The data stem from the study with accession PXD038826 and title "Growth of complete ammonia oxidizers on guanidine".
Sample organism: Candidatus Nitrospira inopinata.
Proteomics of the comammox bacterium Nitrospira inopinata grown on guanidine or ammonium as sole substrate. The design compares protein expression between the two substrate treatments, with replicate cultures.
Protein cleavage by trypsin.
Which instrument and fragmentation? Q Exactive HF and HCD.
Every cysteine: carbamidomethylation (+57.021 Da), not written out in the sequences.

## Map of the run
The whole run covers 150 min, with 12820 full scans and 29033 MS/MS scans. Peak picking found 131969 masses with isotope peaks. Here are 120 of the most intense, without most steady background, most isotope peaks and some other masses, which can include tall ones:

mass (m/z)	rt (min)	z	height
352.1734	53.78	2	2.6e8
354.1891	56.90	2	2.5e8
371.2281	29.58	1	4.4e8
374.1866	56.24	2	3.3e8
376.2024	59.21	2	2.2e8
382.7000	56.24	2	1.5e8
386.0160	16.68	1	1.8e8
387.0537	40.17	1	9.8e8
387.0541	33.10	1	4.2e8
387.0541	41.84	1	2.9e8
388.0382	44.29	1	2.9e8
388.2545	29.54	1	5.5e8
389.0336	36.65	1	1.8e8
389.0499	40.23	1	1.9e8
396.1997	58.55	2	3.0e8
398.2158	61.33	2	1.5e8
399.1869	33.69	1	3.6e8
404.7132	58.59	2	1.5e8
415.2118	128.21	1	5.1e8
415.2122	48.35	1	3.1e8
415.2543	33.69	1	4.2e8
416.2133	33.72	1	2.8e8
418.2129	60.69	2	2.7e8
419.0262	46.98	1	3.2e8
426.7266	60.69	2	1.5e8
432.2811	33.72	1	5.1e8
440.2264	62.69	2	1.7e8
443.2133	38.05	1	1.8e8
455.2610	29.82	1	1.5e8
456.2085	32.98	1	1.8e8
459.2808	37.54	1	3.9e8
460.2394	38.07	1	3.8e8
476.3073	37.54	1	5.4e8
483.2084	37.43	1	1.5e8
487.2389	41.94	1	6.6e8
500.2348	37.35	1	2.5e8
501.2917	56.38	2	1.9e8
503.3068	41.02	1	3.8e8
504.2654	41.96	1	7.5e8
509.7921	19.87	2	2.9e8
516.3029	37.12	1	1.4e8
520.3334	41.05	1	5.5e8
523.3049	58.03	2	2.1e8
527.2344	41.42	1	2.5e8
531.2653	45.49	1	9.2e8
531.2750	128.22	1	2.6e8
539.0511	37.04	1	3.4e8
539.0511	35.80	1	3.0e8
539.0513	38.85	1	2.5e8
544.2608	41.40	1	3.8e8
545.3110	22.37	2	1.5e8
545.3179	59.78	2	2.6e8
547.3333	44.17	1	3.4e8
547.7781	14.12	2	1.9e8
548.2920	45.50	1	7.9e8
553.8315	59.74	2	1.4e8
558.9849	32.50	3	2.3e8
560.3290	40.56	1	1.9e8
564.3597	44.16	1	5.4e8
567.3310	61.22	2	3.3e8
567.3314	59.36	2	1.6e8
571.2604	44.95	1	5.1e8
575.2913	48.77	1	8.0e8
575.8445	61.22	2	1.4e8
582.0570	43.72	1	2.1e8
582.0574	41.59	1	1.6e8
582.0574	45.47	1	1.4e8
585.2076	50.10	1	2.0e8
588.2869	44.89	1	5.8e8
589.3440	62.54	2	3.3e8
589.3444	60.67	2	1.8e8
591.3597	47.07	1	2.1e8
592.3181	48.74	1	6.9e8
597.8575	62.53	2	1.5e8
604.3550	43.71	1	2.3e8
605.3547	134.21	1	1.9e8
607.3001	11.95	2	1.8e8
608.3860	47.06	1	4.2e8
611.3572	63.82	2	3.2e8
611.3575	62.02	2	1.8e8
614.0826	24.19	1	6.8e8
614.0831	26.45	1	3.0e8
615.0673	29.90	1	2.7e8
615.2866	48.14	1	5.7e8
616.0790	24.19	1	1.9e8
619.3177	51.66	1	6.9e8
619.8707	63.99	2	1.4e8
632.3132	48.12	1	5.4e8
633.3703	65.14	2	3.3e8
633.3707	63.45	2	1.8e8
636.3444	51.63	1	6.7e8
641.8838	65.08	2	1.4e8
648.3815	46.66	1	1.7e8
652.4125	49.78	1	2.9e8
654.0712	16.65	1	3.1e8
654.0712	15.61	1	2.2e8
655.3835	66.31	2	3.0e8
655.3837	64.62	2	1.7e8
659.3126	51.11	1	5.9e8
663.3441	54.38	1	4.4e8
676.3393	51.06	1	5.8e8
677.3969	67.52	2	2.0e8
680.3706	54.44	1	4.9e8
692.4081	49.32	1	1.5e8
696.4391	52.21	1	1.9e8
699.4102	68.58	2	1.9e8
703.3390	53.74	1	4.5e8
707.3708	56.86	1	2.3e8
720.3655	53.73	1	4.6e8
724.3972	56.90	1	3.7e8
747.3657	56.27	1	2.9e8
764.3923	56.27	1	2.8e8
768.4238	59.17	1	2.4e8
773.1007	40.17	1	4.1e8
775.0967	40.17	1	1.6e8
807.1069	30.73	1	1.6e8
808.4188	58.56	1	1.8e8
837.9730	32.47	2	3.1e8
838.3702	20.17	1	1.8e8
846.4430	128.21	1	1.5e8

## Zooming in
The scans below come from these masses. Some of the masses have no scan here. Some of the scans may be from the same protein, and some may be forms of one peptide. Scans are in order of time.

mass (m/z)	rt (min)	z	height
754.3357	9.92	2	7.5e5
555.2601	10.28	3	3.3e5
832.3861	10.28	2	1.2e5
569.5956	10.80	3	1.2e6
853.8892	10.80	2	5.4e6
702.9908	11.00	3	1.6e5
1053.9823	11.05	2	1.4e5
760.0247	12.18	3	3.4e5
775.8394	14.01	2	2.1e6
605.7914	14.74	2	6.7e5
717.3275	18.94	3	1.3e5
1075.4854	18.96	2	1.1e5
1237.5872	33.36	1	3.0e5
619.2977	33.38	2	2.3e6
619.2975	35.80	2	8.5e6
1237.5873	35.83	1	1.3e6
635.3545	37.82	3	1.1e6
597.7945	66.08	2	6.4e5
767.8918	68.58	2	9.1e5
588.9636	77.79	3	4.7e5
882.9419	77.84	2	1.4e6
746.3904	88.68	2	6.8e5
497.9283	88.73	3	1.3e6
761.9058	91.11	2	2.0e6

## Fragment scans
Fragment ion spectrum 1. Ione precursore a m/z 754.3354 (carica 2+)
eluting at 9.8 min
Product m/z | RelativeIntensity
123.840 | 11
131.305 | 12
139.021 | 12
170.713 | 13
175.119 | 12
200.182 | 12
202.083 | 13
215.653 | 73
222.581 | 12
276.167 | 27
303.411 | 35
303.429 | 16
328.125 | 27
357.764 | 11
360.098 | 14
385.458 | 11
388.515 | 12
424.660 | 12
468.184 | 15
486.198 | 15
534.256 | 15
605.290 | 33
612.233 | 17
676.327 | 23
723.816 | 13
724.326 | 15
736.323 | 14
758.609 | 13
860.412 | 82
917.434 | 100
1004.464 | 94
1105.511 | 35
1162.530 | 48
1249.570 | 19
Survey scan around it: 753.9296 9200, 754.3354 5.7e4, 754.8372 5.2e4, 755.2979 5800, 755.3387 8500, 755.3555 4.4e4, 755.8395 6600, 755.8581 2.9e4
Annotation: 175.119 y1+, 276.167 y2+, 534.256 y4+, 605.290 y5+, 676.327 y6+, 860.412 y8+, 917.434 y9+, 1004.464 y10+, 1105.511 y11+, 1162.530 y12+, 1249.570 y13+, 202.083 b3+, 328.125 b5-H2O+, 486.198 b7-H2O+
Potential peptides:
#1 GSGGSGTSGPSAAEETR, probability 99%
Source protein: DUF1844 domain-containing protein (NITINOP_2229, A0A0S4KRV4, Candidatus Nitrospira)

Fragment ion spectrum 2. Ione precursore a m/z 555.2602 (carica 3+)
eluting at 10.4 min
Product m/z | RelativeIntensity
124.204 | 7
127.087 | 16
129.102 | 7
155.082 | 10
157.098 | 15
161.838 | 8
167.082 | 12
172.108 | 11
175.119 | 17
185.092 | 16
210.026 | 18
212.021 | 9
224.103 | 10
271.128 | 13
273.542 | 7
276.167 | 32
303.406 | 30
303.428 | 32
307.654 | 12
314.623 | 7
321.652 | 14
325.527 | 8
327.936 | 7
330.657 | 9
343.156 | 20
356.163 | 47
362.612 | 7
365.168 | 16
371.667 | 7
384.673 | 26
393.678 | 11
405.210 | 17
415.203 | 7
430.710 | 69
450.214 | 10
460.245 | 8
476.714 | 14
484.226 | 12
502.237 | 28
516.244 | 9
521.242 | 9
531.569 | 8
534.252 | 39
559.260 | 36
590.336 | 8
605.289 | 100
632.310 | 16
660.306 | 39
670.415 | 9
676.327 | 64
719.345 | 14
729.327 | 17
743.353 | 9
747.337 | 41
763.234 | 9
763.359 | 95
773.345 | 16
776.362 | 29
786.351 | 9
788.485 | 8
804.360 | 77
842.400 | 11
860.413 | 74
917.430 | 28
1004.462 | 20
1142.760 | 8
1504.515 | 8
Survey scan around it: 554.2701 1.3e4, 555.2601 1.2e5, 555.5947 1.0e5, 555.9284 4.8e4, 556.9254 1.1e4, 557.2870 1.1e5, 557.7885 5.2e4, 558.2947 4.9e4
Compared with scan 1, this peptide measures about 156.10 Da heavier. The peaks in common include that scan's y1+, y2+, y4+, y5+, y6+, y8+, y9+ and y10+.
Annotation: 175.119 y1+, 276.167 y2+, 405.210 y3+, 534.252 y4+, 605.289 y5+, 676.327 y6+, 763.359 y7+, 860.413 y8+, 430.710 y8++, 917.430 y9+, 1004.462 y10+, 415.203 b5+, 502.237 b6+, 559.260 b7+, 660.306 b8+, 330.657 b8++, 747.337 b9+, 804.360 b10+, 516.244 y4-H2O+, 842.400 y8-H2O+, 450.214 y9-H2O++, 484.226 b6-H2O+, 271.128 b7-H2O++, 321.652 b8-H2O++, 729.327 b9-H2O+, 365.168 b9-H2O++, 786.351 b10-H2O+, 393.678 b10-H2O++, 521.242 b13-H2O++, 632.310 a8+, 719.345 a9+, 776.362 a10+, 127.087 internal GP-CO, 155.082 internal GP, 157.098 internal PS-CO, 167.082 internal PS-H2O, 185.092 internal PS
Potential peptides:
#1 RGSGGSGTSGPSAAEETR, probability 99%
Source protein: DUF1844 domain-containing protein (NITINOP_2229, A0A0S4KRV4, Candidatus Nitrospira)

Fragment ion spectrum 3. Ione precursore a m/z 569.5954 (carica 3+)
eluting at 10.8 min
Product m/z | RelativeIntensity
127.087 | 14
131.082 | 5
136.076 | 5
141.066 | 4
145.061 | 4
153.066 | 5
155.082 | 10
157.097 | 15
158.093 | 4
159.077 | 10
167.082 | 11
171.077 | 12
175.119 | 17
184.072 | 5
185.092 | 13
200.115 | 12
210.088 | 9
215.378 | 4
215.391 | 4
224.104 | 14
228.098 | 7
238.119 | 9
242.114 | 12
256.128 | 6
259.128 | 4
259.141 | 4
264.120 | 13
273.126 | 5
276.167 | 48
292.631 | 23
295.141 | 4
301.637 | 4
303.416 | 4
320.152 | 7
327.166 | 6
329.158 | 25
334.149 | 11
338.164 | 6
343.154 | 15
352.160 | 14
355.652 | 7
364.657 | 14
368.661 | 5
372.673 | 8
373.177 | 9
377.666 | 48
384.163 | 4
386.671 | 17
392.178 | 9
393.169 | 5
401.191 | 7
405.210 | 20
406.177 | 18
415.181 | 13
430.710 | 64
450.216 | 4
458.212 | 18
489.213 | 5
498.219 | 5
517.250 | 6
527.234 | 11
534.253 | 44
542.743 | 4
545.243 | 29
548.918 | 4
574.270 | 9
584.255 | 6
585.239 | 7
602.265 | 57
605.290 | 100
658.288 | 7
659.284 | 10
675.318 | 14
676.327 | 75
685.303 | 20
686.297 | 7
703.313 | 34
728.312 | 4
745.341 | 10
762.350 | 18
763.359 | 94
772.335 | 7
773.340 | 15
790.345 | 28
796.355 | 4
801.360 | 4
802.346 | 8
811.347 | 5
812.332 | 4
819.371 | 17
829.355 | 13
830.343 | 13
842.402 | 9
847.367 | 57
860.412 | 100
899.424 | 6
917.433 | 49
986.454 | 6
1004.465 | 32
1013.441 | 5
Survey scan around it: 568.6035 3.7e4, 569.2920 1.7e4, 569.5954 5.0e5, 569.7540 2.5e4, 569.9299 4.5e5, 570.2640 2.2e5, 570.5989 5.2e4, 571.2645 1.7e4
Compared with scan 2, this peptide measures about 43.01 Da heavier. Recurring here: scan 2's y4+, y5+, y6+, y7+, y8+, y8++, y9+ and y10+. Moved by the same mass, divided by the ion's charge: scan 2's b5+ to 458.212, b6+ to 545.243, b7+ to 602.265, b8+ to 703.313, b8++ to 352.160.
Annotation: 175.119 y1+, 276.167 y2+, 405.210 y3+, 534.253 y4+, 605.290 y5+, 676.327 y6+, 763.359 y7+, 860.412 y8+, 430.710 y8++, 917.433 y9+, 1004.465 y10+, 200.115 b1+, 401.191 b4+, 458.212 b5+, 545.243 b6+, 273.126 b6++, 602.265 b7+, 301.637 b7++, 703.313 b8+, 352.160 b8++, 790.345 b9+, 847.367 b10+, 158.093 y1-NH3+, 259.141 y2-NH3+, 373.177 y7-H2O++, 842.402 y8-H2O+, 899.424 y9-H2O+, 450.216 y9-H2O++, 986.454 y10-H2O+, 384.163 b4-NH3+, 527.234 b6-H2O+, 264.120 b6-H2O++, 584.255 b7-H2O+, 585.239 b7-NH3+, 292.631 b7-H2O++, 685.303 b8-H2O+, 343.154 b8-H2O++, 772.335 b9-H2O+, 386.671 b9-H2O++, 829.355 b10-H2O+, 830.343 b10-NH3+, 415.181 b10-H2O++, 1013.441 b12-H2O+, 542.743 b13-H2O++, 517.250 a6+, 574.270 a7+, 675.318 a8+, 762.350 a9+, 819.371 a10+, 127.087 internal GP-CO, 131.082 internal GT-CO, 141.066 internal GT-H2O, 145.061 internal GS, 155.082 internal GP, 157.097 internal PS-CO, 159.077 internal GT, 167.082 internal PS-H2O, 185.092 internal PS, 224.104 internal SGP-H2O, 238.119 internal PSA-H2O, 242.114 internal SGP, 256.128 internal PSA, 327.166 internal PSAA
Potential peptides:
#1 [Carbamyl]-RGSGGSGTSGPSAAEETR, probability 90%
Source protein: DUF1844 domain-containing protein (NITINOP_2229, A0A0S4KRV4, Candidatus Nitrospira)

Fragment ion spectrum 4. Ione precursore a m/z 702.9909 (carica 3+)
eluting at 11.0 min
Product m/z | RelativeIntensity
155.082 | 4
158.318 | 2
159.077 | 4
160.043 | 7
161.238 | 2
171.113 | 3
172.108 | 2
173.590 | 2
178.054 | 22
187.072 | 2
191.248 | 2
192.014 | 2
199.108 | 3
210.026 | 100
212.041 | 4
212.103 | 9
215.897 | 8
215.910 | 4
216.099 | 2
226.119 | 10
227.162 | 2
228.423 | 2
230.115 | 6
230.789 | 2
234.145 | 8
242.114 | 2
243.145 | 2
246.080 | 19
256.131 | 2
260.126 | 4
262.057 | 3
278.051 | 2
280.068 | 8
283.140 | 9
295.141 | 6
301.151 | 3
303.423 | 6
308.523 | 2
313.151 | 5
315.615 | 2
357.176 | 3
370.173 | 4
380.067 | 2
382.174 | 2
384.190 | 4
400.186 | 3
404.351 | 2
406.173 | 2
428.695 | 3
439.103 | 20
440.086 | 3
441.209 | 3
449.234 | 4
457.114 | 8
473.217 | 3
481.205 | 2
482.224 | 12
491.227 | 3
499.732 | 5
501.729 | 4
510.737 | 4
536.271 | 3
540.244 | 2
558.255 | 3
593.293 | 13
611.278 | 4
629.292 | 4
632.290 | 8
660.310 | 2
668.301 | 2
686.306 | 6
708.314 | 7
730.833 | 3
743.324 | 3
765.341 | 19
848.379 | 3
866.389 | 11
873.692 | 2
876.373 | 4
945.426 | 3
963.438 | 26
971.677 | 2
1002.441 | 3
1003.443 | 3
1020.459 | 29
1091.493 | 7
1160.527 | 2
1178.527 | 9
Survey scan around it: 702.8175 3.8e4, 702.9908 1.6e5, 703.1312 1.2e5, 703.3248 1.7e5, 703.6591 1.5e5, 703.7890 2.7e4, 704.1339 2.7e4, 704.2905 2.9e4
Annotation: 234.145 y2+, 449.234 y4+, 536.271 y5+, 593.293 y6+, 708.314 y7+, 765.341 y8+, 866.389 y9+, 963.438 y10+, 482.224 y10++, 1020.459 y11+, 510.737 y11++, 1091.493 y12+, 1178.527 y13+, 730.833 y16++, 230.115 b3+, 301.151 b4+, 260.126 y5-NH3++, 848.379 y9-H2O+, 945.426 y10-H2O+, 473.217 y10-H2O++, 1002.441 y11-H2O+, 1003.443 y11-NH3+, 501.729 y11-H2O++, 1160.527 y13-H2O+, 212.103 b3-H2O+, 283.140 b4-H2O+, 384.190 b5-H2O+, 558.255 b7-H2O+, 629.292 b8-H2O+, 686.306 b9-H2O+, 216.099 internal SAG, 226.119 internal AGP, 256.131 internal GPT, 295.141 internal PQS-H2O, 313.151 internal PQS, 370.173 internal GPQS, 441.209 internal PQSAG
Potential peptides:
#1 AASATSSAGPQSAGPTGDGSSQSK, probability 99%
Source protein: Chaperone protein DnaK (dnaK, A0A0S4KWA8, Candidatus Nitrospira)

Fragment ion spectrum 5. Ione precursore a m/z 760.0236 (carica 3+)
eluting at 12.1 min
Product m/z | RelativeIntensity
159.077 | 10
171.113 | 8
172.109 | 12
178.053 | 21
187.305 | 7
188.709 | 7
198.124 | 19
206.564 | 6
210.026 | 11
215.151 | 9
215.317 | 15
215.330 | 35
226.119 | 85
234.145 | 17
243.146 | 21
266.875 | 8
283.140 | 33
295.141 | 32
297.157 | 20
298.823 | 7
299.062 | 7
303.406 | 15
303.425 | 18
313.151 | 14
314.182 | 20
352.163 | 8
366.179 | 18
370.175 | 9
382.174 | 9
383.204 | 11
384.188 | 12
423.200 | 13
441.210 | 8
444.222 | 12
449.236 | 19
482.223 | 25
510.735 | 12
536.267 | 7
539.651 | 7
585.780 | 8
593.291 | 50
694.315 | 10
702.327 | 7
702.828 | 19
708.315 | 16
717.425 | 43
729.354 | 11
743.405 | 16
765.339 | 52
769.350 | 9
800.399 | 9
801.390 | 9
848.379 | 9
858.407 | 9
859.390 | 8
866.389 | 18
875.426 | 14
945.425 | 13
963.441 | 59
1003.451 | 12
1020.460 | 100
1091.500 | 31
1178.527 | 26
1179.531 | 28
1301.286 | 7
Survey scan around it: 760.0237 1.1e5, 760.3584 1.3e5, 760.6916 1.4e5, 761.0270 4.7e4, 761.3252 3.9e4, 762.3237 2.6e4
Against scan 4, this peptide measures about 171.10 Da heavier. Recurring here: that scan's y8+, y9+, y10+, y10++, y11+, y11++, y12+ and y13+.
Annotation: 234.145 y2+, 449.236 y4+, 536.267 y5+, 593.291 y6+, 708.315 y7+, 765.339 y8+, 866.389 y9+, 963.441 y10+, 482.223 y10++, 1020.460 y11+, 510.735 y11++, 1091.500 y12+, 1178.527 y13+, 702.327 y15++, 172.109 b1+, 243.146 b2+, 314.182 b3+, 875.426 b10+, 848.379 y9-H2O+, 945.425 y10-H2O+, 226.119 b2-NH3+, 297.157 b3-NH3+, 383.204 b4-H2O+, 384.188 b4-NH3+, 729.354 b8-H2O+, 800.399 b9-H2O+, 858.407 b10-NH3+, 585.780 b13-NH3++, 215.151 a2+, 159.077 internal AS, 283.140 internal GPQ, 295.141 internal PQS-H2O, 313.151 internal PQS, 370.175 internal GPQS, 441.210 internal PQSAG, 1179.531 y13+ isotope
Potential peptides:
#1 [Carbamyl]-KAASATSSAGPQSAGPTGDGSSQSK, probability 65%
#2 K[Carbamyl]AASATSSAGPQSAGPTGDGSSQSK, probability 25%
Positional isomers that this scan does not fully resolve.
Source protein: Chaperone protein DnaK (dnaK, A0A0S4KWA8, Candidatus Nitrospira)

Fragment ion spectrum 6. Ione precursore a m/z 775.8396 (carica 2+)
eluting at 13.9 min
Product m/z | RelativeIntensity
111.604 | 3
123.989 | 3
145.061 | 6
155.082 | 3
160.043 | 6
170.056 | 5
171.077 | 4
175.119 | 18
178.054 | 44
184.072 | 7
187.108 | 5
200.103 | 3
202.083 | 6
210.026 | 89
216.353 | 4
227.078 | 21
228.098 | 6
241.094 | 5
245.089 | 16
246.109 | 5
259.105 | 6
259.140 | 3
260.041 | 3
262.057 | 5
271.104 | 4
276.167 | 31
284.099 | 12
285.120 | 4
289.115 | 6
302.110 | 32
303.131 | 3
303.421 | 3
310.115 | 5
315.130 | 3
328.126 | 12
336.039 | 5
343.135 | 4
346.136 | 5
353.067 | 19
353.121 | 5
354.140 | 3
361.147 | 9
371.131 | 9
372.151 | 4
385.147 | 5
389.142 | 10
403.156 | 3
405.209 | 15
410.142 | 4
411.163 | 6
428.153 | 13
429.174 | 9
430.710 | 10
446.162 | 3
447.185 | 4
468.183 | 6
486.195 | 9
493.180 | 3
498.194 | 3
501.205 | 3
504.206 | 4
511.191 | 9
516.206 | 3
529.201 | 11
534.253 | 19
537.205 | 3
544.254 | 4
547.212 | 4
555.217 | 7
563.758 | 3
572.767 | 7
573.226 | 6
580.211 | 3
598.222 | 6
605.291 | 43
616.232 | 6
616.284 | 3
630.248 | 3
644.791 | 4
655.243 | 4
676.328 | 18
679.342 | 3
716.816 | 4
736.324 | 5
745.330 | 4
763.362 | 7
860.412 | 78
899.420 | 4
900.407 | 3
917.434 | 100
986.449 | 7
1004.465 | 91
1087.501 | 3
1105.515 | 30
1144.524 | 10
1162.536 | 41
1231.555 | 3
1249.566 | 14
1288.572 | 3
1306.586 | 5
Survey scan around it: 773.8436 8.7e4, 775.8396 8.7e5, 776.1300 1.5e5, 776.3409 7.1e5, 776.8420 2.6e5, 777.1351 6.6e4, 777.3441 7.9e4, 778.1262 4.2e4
Against scan 1, the neutral mass is about 43.01 Da heavier. The peaks in common include scan 1's y5+, y6+, y8+, y9+, y10+, y11+, y12+ and y13+. Shifted by that mass: scan 1's b3+ to 245.089.
Annotation: 175.119 y1+, 276.167 y2+, 405.209 y3+, 534.253 y4+, 605.291 y5+, 676.328 y6+, 763.362 y7+, 860.412 y8+, 430.710 y8++, 917.434 y9+, 1004.465 y10+, 1105.515 y11+, 1162.536 y12+, 1249.566 y13+, 1306.586 y14+, 245.089 b3+, 302.110 b4+, 389.142 b5+, 446.162 b6+, 547.212 b7+, 259.140 y2-NH3+, 899.420 y9-H2O+, 900.407 y9-NH3+, 986.449 y10-H2O+, 1087.501 y11-H2O+, 544.254 y11-H2O++, 1144.524 y12-H2O+, 572.767 y12-H2O++, 1231.555 y13-H2O+, 616.284 y13-H2O++, 1288.572 y14-H2O+, 644.791 y14-H2O++, 716.816 y16-H2O++, 170.056 b2-H2O+, 227.078 b3-H2O+, 284.099 b4-H2O+, 371.131 b5-H2O+, 428.153 b6-H2O+, 529.201 b7-H2O+, 616.232 b8-H2O+, 361.147 a5+, 145.061 internal SG, 155.082 internal GP, 184.072 internal SGG-H2O, 202.083 internal SGG, 228.098 internal SGT-H2O, 246.109 internal SGT, 259.105 internal GGSG, 289.115 internal SGGS, 303.131 internal GSGT
Potential peptides:
#1 [Carbamyl]-GSGGSGTSGPSAAEETR, probability 80%
#2 something unlisted, probability 20%
Source protein: DUF1844 domain-containing protein (NITINOP_2229, A0A0S4KRV4, Candidatus Nitrospira), if the peptide is right

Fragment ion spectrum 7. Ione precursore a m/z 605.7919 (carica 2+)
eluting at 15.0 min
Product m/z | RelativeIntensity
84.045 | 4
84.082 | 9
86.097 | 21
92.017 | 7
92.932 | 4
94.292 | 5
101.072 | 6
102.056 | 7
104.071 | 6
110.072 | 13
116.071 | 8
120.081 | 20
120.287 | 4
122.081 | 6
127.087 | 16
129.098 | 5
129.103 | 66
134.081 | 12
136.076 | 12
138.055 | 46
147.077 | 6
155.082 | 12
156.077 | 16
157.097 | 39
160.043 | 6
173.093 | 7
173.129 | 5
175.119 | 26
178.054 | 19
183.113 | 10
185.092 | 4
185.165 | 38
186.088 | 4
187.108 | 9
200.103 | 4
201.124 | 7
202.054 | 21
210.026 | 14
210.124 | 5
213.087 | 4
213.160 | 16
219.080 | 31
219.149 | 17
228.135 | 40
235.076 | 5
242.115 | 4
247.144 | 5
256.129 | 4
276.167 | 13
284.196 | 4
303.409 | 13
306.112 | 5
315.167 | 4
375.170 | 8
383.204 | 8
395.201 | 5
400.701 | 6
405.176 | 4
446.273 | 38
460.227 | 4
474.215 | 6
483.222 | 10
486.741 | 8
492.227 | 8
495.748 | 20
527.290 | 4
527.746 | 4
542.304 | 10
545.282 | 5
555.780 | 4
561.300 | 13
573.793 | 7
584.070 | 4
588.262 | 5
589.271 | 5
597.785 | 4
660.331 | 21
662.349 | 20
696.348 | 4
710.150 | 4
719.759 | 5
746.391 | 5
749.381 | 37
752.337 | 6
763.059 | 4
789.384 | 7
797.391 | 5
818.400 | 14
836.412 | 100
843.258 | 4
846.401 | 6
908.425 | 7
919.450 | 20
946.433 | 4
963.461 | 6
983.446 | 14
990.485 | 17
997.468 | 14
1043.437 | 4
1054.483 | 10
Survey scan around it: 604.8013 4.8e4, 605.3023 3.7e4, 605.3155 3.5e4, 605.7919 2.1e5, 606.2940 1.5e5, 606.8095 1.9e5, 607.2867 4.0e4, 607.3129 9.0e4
Annotation: 175.119 y1+, 276.167 y2+, 446.273 y4+, 561.300 y5+, 662.349 y6+, 749.381 y7+, 836.412 y8+, 983.446 y9+, 492.227 y9++, 1054.483 y10+, 527.746 y10++, 157.097 b2+, 228.135 b3+, 375.170 b4+, 818.400 y8-H2O+, 919.450 y9-CH4SO+, 460.227 y9-CH4SO++, 483.222 y9-H2O++, 990.485 y10-CH4SO+, 495.748 y10-CH4SO++, 210.124 b3-H2O+, 129.103 a2+, 573.793 prec-CH4SO++, 306.112 internal AM[Oxidation]S, 86.097 imm(L/I)
Potential peptides:
#1 GVAM[Oxidation]SSTDGLTR, probability 99%
Source protein: ATP synthase subunit beta (atpD, A0A0S4KNY5, Candidatus Nitrospira)

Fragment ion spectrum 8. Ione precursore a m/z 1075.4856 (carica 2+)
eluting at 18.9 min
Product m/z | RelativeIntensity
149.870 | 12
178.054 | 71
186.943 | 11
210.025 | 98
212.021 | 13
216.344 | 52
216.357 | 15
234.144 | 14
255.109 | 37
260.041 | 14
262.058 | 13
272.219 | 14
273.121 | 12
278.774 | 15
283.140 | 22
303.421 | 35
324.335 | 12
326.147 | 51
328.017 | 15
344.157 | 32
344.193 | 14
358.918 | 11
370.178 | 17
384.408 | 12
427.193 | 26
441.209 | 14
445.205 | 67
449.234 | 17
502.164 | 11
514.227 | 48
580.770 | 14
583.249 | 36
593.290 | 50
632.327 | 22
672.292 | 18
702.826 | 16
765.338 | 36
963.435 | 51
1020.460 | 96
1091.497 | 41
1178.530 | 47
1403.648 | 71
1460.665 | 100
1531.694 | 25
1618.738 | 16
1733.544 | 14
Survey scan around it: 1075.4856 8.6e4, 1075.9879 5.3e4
Against scan 4, this peptide measures about 43.01 Da heavier. Recurring here: scan 4's y2+, y4+, y6+, y8+, y10+, y11+, y12+ and y13+. Moved by the same mass: scan 4's b3+ to 273.121, b4+ to 344.157.
Annotation: 234.144 y2+, 449.234 y4+, 593.290 y6+, 765.338 y8+, 963.435 y10+, 1020.460 y11+, 1091.497 y12+, 1178.530 y13+, 1403.648 y15+, 1460.665 y16+, 1531.694 y17+, 1618.738 y18+, 273.121 b3+, 344.157 b4+, 445.205 b5+, 344.193 y3-H2O+, 255.109 b3-H2O+, 326.147 b4-H2O+, 427.193 b5-H2O+, 514.227 b6-H2O+, 672.292 b8-H2O+, 283.140 internal GPQ, 441.209 internal PQSAG
Potential peptides:
#1 [Carbamyl]-AASATSSAGPQSAGPTGDGSSQSK, probability 85%
#2 something unlisted, probability 15%
Source protein: Chaperone protein DnaK (dnaK, A0A0S4KWA8, Candidatus Nitrospira)

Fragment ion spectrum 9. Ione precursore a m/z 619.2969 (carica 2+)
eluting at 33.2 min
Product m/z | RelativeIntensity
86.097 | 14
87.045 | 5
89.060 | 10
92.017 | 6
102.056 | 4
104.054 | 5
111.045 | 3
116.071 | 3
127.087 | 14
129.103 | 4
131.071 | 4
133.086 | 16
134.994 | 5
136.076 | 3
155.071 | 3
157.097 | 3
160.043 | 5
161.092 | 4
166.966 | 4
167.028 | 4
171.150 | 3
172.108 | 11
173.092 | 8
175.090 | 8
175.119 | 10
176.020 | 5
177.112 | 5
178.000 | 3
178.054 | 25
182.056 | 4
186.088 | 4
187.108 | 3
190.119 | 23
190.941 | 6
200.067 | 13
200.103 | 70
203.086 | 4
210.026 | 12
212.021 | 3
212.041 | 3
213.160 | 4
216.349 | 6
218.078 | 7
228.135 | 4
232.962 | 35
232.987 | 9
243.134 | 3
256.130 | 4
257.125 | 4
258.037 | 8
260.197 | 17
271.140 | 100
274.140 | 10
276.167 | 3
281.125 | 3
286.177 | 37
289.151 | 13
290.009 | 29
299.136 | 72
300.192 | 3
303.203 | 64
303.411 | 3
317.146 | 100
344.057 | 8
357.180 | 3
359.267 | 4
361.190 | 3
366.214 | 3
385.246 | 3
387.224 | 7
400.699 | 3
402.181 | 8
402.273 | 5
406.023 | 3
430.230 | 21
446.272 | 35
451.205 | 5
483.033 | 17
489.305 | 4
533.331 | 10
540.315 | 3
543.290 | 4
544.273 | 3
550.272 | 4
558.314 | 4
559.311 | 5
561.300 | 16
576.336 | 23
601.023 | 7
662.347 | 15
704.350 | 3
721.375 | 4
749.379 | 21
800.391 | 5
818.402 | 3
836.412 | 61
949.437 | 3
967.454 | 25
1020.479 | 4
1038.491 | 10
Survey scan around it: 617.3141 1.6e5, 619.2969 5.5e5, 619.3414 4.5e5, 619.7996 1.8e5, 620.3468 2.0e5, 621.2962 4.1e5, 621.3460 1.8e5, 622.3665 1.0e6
Relative to scan 7, the neutral mass is about 27.01 Da heavier. Shared peaks include that scan's y1+, y2+, y4+, y5+, y6+, y7+ and y8+. Shifted by that mass: scan 7's b4+ to 402.181.
Annotation: 175.119 y1+, 276.167 y2+, 446.272 y4+, 561.300 y5+, 662.347 y6+, 749.379 y7+, 836.412 y8+, 967.454 y9+, 1038.491 y10+, 200.103 b2+, 271.140 b3+, 402.181 b4+, 543.290 y5-H2O+, 544.273 y5-NH3+, 818.402 y8-H2O+, 949.437 y9-H2O+, 1020.479 y10-H2O+, 172.108 a2+, 86.097 imm(L/I), 104.054 imm(M)
Potential peptides:
#1 [Carbamyl]-GVAMSSTDGLTR, probability 85%
#2 something unlisted, probability 15%
Source protein: ATP synthase subunit beta (atpD, A0A0S4KNY5, Candidatus Nitrospira)

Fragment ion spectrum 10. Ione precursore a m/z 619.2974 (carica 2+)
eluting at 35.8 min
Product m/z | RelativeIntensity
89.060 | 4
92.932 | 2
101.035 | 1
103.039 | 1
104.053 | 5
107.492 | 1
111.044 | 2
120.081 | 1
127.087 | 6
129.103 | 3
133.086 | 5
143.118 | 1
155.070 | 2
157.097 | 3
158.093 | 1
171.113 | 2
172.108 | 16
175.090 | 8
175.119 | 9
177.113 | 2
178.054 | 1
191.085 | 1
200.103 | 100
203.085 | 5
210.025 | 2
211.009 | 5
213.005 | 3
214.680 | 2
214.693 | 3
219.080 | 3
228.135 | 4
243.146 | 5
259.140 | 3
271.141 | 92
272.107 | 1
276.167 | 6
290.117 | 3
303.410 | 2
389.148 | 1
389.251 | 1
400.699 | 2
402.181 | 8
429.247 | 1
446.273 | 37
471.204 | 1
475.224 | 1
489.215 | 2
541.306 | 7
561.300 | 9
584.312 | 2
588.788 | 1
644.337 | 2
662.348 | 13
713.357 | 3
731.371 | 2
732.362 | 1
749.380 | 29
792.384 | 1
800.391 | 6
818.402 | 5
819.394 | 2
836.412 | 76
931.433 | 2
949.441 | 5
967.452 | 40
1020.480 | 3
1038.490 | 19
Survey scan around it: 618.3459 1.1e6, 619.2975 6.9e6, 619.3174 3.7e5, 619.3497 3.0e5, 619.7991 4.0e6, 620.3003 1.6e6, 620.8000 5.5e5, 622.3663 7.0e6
The same precursor as scan 9, but 3 min later. Shared peaks include scan 9's y2+, y4+, y5+, y6+, y7+, y8+, y9+ and y10+.
Annotation: 175.119 y1+, 276.167 y2+, 389.251 y3+, 446.273 y4+, 561.300 y5+, 662.348 y6+, 749.380 y7+, 836.412 y8+, 967.452 y9+, 1038.490 y10+, 101.035 b1+, 200.103 b2+, 271.141 b3+, 402.181 b4+, 489.215 b5+, 158.093 y1-NH3+, 259.140 y2-NH3+, 429.247 y4-NH3+, 644.337 y6-H2O+, 731.371 y7-H2O+, 818.402 y8-H2O+, 949.441 y9-H2O+, 475.224 y9-H2O++, 1020.480 y10-H2O+, 471.204 b5-H2O+, 172.108 a2+, 243.146 a3+, 143.118 internal VA-CO, 171.113 internal VA, 175.090 internal AM-CO, 191.085 internal MS-CO, 203.085 internal AM, 219.080 internal MS, 272.107 internal AMS-H2O, 290.117 internal AMS, 104.053 imm(M)
Potential peptides:
#1 [Carbamyl]-GVAMSSTDGLTR, probability 90%
Source protein: ATP synthase subunit beta (atpD, A0A0S4KNY5, Candidatus Nitrospira)

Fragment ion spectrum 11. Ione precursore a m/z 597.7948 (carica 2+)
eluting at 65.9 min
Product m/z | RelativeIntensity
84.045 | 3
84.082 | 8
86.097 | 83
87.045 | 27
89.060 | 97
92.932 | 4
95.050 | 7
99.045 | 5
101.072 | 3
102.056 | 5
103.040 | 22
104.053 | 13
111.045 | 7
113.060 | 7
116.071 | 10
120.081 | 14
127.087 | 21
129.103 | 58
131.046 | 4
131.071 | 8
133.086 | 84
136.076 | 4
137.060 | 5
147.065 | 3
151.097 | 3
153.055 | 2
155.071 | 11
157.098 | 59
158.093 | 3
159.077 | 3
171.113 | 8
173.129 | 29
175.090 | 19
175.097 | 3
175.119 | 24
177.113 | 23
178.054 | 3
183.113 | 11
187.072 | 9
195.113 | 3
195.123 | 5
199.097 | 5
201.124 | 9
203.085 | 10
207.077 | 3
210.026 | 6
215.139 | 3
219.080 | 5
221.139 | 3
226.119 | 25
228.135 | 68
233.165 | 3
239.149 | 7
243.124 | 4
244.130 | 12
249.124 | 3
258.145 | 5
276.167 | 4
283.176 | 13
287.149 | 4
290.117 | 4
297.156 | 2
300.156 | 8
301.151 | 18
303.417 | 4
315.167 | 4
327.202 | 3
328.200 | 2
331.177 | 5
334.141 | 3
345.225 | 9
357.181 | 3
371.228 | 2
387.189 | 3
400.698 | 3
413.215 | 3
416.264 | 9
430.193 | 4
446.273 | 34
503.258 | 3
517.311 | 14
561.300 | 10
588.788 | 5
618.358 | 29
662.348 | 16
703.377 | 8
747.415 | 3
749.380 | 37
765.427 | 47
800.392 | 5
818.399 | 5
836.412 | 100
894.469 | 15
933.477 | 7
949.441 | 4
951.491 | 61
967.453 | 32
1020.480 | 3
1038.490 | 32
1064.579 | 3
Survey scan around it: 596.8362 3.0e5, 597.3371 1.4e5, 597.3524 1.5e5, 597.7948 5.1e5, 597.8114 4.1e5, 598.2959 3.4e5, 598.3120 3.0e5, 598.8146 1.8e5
Compared with scan 7, this peptide measures about 15.99 Da lighter. Recurring here: scan 7's b3+, y1+, y2+, y4+, y5+, y6+, y7+ and y8+. Moved by the same mass: scan 7's y9+ to 967.453, y10+ to 1038.490.
Annotation: 175.119 y1+, 276.167 y2+, 446.273 y4+, 561.300 y5+, 662.348 y6+, 749.380 y7+, 836.412 y8+, 967.453 y9+, 1038.490 y10+, 157.098 b2+, 228.135 b3+, 158.093 y1-NH3+, 818.399 y8-H2O+, 949.441 y9-H2O+, 129.103 a2+, 588.788 prec-H2O++, 290.117 internal AMS, 387.189 internal TDGL, 86.097 imm(L/I), 104.053 imm(M)
Potential peptides:
#1 GVAMSSTDGLTR, probability 99%
Source protein: ATP synthase subunit beta (atpD, A0A0S4KNY5, Candidatus Nitrospira)

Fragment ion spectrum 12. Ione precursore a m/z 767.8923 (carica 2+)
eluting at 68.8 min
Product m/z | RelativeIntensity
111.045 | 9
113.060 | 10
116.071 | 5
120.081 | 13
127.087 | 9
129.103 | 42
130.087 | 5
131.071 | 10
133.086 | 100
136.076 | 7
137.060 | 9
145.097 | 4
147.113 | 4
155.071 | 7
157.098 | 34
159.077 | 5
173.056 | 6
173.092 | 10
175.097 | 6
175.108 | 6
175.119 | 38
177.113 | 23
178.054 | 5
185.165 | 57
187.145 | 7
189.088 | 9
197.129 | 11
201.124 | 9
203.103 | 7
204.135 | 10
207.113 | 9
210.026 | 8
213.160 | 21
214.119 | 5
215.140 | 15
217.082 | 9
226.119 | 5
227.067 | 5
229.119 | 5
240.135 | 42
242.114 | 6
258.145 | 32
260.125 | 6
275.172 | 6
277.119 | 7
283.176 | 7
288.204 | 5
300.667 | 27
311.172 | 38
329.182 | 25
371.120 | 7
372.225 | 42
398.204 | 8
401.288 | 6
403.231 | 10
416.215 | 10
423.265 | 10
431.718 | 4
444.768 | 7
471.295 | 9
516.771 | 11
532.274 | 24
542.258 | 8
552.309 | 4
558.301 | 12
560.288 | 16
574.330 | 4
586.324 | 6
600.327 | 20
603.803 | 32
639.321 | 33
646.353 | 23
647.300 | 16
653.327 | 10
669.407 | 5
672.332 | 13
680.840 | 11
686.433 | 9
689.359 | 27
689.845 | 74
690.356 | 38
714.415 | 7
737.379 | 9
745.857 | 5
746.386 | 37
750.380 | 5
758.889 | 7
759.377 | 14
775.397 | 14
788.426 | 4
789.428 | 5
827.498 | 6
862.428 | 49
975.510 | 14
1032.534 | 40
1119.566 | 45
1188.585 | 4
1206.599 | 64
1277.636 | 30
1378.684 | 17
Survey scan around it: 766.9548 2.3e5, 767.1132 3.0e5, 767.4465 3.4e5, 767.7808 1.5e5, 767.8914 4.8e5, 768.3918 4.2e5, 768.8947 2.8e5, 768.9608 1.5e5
Annotation: 175.119 y1+, 403.231 y3+, 532.274 y4+, 647.300 y5+, 775.397 y6+, 862.428 y7+, 431.718 y7++, 975.510 y8+, 1032.534 y9+, 516.771 y9++, 1119.566 y10+, 560.288 y10++, 1206.599 y11+, 603.803 y11++, 1277.636 y12+, 639.321 y12++, 1378.684 y13+, 689.845 y13++, 157.098 b1+, 258.145 b2+, 329.182 b3+, 416.215 b4+, 680.840 b13++, 1188.585 y11-H2O+, 240.135 b2-H2O+, 311.172 b3-H2O+, 398.204 b4-H2O+, 542.258 b6-H2O+, 129.103 a1+, 758.889 prec-H2O++, 759.377 prec-NH3++, 145.097 internal TA-CO, 159.077 internal AS, 173.092 internal TA, 201.124 internal LS, 229.119 internal EV, 242.114 internal TAS-H2O, 260.125 internal TAS
Potential peptides:
#1 [Carbamyl]-ITASSGLSKDEVER, probability 90%
Source protein: Chaperone protein DnaK (dnaK, A0A0S4KWA8, Candidatus Nitrospira)

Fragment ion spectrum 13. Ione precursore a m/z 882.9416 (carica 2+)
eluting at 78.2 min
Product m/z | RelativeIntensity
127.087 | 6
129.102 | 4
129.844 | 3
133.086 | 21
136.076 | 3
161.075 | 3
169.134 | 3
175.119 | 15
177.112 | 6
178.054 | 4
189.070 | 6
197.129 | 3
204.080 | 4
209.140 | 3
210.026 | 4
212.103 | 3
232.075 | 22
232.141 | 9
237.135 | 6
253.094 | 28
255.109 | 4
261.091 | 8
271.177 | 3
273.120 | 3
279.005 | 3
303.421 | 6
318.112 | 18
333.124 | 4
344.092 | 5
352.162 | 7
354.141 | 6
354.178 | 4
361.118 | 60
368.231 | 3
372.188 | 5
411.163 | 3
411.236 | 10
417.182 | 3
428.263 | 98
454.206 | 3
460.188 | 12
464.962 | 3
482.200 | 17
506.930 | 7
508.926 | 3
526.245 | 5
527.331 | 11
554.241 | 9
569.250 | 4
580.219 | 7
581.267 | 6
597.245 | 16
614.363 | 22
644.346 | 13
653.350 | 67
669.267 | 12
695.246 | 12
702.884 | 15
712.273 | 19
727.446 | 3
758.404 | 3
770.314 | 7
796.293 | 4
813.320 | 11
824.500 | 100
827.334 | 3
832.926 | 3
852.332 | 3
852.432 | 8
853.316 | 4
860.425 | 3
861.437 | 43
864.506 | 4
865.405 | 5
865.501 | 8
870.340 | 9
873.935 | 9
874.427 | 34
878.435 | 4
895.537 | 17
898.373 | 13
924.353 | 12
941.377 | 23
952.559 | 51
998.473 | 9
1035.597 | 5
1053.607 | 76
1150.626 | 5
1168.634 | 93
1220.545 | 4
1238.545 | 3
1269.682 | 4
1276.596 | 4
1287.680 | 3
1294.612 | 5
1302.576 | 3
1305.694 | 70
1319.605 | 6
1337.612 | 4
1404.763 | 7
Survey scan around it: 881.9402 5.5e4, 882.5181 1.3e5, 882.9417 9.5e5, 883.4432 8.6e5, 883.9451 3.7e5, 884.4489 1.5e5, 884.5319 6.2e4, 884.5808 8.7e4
Annotation: 175.119 y1+, 232.141 y2+, 428.263 y4+, 527.331 y5+, 614.363 y6+, 727.446 y7+, 824.500 y8+, 895.537 y9+, 952.559 y10+, 1053.607 y11+, 1168.634 y12+, 1305.694 y13+, 653.350 y13++, 1404.763 y14+, 702.884 y14++, 832.926 y16++, 232.075 b2+, 361.118 b3+, 460.188 b4+, 597.245 b5+, 712.273 b6+, 813.320 b7+, 870.340 b8+, 941.377 b9+, 1238.545 b12+, 1337.612 b13+, 411.236 y4-NH3+, 1035.597 y11-H2O+, 1150.626 y12-H2O+, 1287.680 y13-H2O+, 644.346 y13-H2O++, 758.404 y15-H2O++, 852.332 b8-H2O+, 1220.545 b12-H2O+, 1319.605 b13-H2O+, 204.080 a2+, 333.124 a3+, 569.250 a5+, 873.935 prec-H2O++, 874.427 prec-NH3++, 169.134 internal VP-CO, 197.129 internal VP, 209.140 internal VH-CO, 237.135 internal VH, 253.094 internal HD, 261.091 internal ME, 352.162 internal VHD, 354.141 internal HDT, 411.163 internal HDTG
Potential peptides:
#1 [Carbamyl]-GMEVHDTGAPISVPVGR, probability 85%
#2 something unlisted, probability 15%
Source protein: ATP synthase subunit beta (atpD, A0A0S4KNY5, Candidatus Nitrospira)

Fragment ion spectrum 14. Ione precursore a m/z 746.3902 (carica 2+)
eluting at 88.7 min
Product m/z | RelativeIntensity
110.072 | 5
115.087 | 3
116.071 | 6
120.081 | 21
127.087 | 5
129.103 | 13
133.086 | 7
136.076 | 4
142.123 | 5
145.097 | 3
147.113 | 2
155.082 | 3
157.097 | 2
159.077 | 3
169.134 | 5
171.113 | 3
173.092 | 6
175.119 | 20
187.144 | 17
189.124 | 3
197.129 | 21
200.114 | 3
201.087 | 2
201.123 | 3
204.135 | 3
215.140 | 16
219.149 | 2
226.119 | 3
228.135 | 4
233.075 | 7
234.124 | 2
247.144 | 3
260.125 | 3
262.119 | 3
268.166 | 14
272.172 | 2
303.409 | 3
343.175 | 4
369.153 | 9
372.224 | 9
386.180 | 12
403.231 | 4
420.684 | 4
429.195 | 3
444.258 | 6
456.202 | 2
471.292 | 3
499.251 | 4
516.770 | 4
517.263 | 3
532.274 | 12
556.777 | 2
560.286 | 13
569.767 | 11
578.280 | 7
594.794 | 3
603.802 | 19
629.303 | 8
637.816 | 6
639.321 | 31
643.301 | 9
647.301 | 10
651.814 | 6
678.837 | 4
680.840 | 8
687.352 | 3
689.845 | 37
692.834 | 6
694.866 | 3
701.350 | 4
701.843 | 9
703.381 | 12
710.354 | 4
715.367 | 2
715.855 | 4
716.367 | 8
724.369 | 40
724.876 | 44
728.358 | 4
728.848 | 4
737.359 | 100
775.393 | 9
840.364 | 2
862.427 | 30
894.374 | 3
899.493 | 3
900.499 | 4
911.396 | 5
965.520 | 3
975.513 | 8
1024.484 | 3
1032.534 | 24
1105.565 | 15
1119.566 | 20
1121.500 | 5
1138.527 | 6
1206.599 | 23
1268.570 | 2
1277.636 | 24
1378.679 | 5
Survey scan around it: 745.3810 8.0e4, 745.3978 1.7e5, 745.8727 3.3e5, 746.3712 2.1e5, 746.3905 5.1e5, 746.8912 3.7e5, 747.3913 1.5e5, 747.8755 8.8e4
Compared with scan 12, this peptide measures about 43.00 Da lighter. The peaks in common include that scan's y10+, y10++, y11+, y11++, y12+, y12++, y13+ and y13++. Moved by the same mass: that scan's b2+ to 215.140.
Annotation: 175.119 y1+, 403.231 y3+, 532.274 y4+, 647.301 y5+, 775.393 y6+, 862.427 y7+, 975.513 y8+, 1032.534 y9+, 516.770 y9++, 1119.566 y10+, 560.286 y10++, 1206.599 y11+, 603.802 y11++, 1277.636 y12+, 639.321 y12++, 1378.679 y13+, 689.845 y13++, 215.140 b2+, 517.263 b6+, 594.794 y11-H2O++, 680.840 y13-H2O++, 197.129 b2-H2O+, 268.166 b3-H2O+, 499.251 b6-H2O+, 187.144 a2+, 145.097 internal TA-CO, 155.082 internal TA-H2O, 159.077 internal AS, 171.113 internal GL, 173.092 internal TA, 201.123 internal LS, 260.125 internal TAS
Potential peptides:
#1 ITASSGLSKDEVER, probability 99%
Source protein: Chaperone protein DnaK (dnaK, A0A0S4KWA8, Candidatus Nitrospira)

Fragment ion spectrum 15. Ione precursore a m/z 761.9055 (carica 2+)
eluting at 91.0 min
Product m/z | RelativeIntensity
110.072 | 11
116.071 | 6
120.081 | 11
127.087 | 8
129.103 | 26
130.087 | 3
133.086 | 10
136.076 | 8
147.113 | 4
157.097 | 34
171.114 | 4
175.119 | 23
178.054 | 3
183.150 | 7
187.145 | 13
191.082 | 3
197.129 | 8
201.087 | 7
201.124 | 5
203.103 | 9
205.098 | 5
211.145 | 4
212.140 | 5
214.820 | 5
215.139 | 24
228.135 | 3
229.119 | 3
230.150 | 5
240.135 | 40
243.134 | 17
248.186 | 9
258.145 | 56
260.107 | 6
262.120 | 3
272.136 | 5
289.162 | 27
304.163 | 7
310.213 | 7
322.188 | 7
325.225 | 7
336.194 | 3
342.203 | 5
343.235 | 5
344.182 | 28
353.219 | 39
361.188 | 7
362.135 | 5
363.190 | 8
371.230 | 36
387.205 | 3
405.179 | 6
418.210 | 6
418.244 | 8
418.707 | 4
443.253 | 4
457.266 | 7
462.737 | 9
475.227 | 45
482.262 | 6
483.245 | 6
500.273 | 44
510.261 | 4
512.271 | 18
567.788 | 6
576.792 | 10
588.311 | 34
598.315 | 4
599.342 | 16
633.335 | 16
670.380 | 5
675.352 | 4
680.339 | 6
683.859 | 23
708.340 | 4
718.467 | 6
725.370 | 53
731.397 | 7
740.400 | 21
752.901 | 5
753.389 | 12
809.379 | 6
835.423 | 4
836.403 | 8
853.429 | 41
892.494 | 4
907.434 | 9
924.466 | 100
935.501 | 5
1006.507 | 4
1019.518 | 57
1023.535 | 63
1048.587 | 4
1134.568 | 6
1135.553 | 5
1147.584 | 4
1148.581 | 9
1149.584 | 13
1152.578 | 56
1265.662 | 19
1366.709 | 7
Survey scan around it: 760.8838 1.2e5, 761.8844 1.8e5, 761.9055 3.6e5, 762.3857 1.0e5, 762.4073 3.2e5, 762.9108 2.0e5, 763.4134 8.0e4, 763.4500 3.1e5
Annotation: 175.119 y1+, 289.162 y2+, 418.210 y3+, 475.227 y4+, 588.311 y5+, 725.370 y6+, 363.190 y6++, 853.429 y7+, 924.466 y8+, 462.737 y8++, 1023.535 y9+, 512.271 y9++, 1152.578 y10+, 576.792 y10++, 1265.662 y11+, 633.335 y11++, 1366.709 y12+, 683.859 y12++, 157.097 b1+, 258.145 b2+, 371.230 b3+, 500.273 b4+, 599.342 b5+, 670.380 b6+, 935.501 b8+, 1048.587 b9+, 272.136 y2-NH3+, 708.340 y6-NH3+, 835.423 y7-H2O+, 836.403 y7-NH3+, 418.707 y7-NH3++, 907.434 y8-NH3+, 1006.507 y9-NH3+, 1134.568 y10-H2O+, 1135.553 y10-NH3+, 567.788 y10-H2O++, 675.352 y12-NH3++, 240.135 b2-H2O+, 353.219 b3-H2O+, 482.262 b4-H2O+, 129.103 a1+, 230.150 a2+, 343.235 a3+, 752.901 prec-H2O++, 753.389 prec-NH3++, 171.114 internal VA, 187.145 internal TL-CO, 197.129 internal TL-H2O, 201.124 internal EV-CO, 215.139 internal TL, 229.119 internal EV, 243.134 internal LE, 342.203 internal LEV, 344.182 internal TLE, 443.253 internal TLEV, 110.072 imm(H)
Potential peptides:
#1 [Carbamyl]-LTLEVAQHLGENR, probability 90%
Source protein: ATP synthase subunit beta (atpD, A0A0S4KNY5, Candidatus Nitrospira)

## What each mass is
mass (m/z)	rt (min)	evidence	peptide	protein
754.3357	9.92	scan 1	GSGGSGTSGPSAAEETR	DUF1844 domain-containing protein (A0A0S4KRV4)
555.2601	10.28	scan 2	RGSGGSGTSGPSAAEETR	DUF1844 domain-containing protein (A0A0S4KRV4)
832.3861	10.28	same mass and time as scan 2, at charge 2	RGSGGSGTSGPSAAEETR	DUF1844 domain-containing protein (A0A0S4KRV4)
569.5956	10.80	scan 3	[Carbamyl]-RGSGGSGTSGPSAAEETR	DUF1844 domain-containing protein (A0A0S4KRV4)
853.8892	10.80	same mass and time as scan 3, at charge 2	[Carbamyl]-RGSGGSGTSGPSAAEETR	DUF1844 domain-containing protein (A0A0S4KRV4)
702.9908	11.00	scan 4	AASATSSAGPQSAGPTGDGSSQSK	dnaK
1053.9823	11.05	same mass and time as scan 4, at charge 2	AASATSSAGPQSAGPTGDGSSQSK	dnaK
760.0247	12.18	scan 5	[Carbamyl]-KAASATSSAGPQSAGPTGDGSSQSK (site uncertain)	dnaK
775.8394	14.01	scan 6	[Carbamyl]-GSGGSGTSGPSAAEETR (uncertain)	DUF1844 domain-containing protein (A0A0S4KRV4), if the peptide is right
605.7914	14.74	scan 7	GVAM[Oxidation]SSTDGLTR	atpD
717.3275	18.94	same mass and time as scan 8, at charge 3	[Carbamyl]-AASATSSAGPQSAGPTGDGSSQSK	dnaK
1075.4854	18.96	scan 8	[Carbamyl]-AASATSSAGPQSAGPTGDGSSQSK	dnaK
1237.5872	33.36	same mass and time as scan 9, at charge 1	[Carbamyl]-GVAMSSTDGLTR	atpD
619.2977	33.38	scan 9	[Carbamyl]-GVAMSSTDGLTR	atpD
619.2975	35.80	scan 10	[Carbamyl]-GVAMSSTDGLTR	atpD
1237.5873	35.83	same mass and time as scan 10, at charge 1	[Carbamyl]-GVAMSSTDGLTR	atpD
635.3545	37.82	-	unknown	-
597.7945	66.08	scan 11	GVAMSSTDGLTR	atpD
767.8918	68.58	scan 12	[Carbamyl]-ITASSGLSKDEVER	dnaK
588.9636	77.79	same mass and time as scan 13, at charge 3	[Carbamyl]-GMEVHDTGAPISVPVGR	atpD
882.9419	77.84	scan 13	[Carbamyl]-GMEVHDTGAPISVPVGR	atpD
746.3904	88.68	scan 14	ITASSGLSKDEVER	dnaK
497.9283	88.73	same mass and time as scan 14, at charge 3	ITASSGLSKDEVER	dnaK
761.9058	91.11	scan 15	[Carbamyl]-LTLEVAQHLGENR	atpD

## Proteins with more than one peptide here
- Scans 1, 2 and 3: 2 peptides of DUF1844 domain-containing protein (NITINOP_2229, A0A0S4KRV4, Candidatus Nitrospira). These scans cover residues 14-31 of its 130 residues. Scan 6 may belong here too.
- Scans 4, 5, 8, 12 and 14: 3 peptides of Chaperone protein DnaK (dnaK, A0A0S4KWA8, Candidatus Nitrospira). These scans cover residues 496-509 and 600-624 of its 643 residues.
- Scans 7, 9, 10, 11, 13 and 15: 3 peptides of ATP synthase subunit beta (atpD, A0A0S4KNY5, Candidatus Nitrospira). These scans cover residues 47-59 and 62-90 of its 480 residues.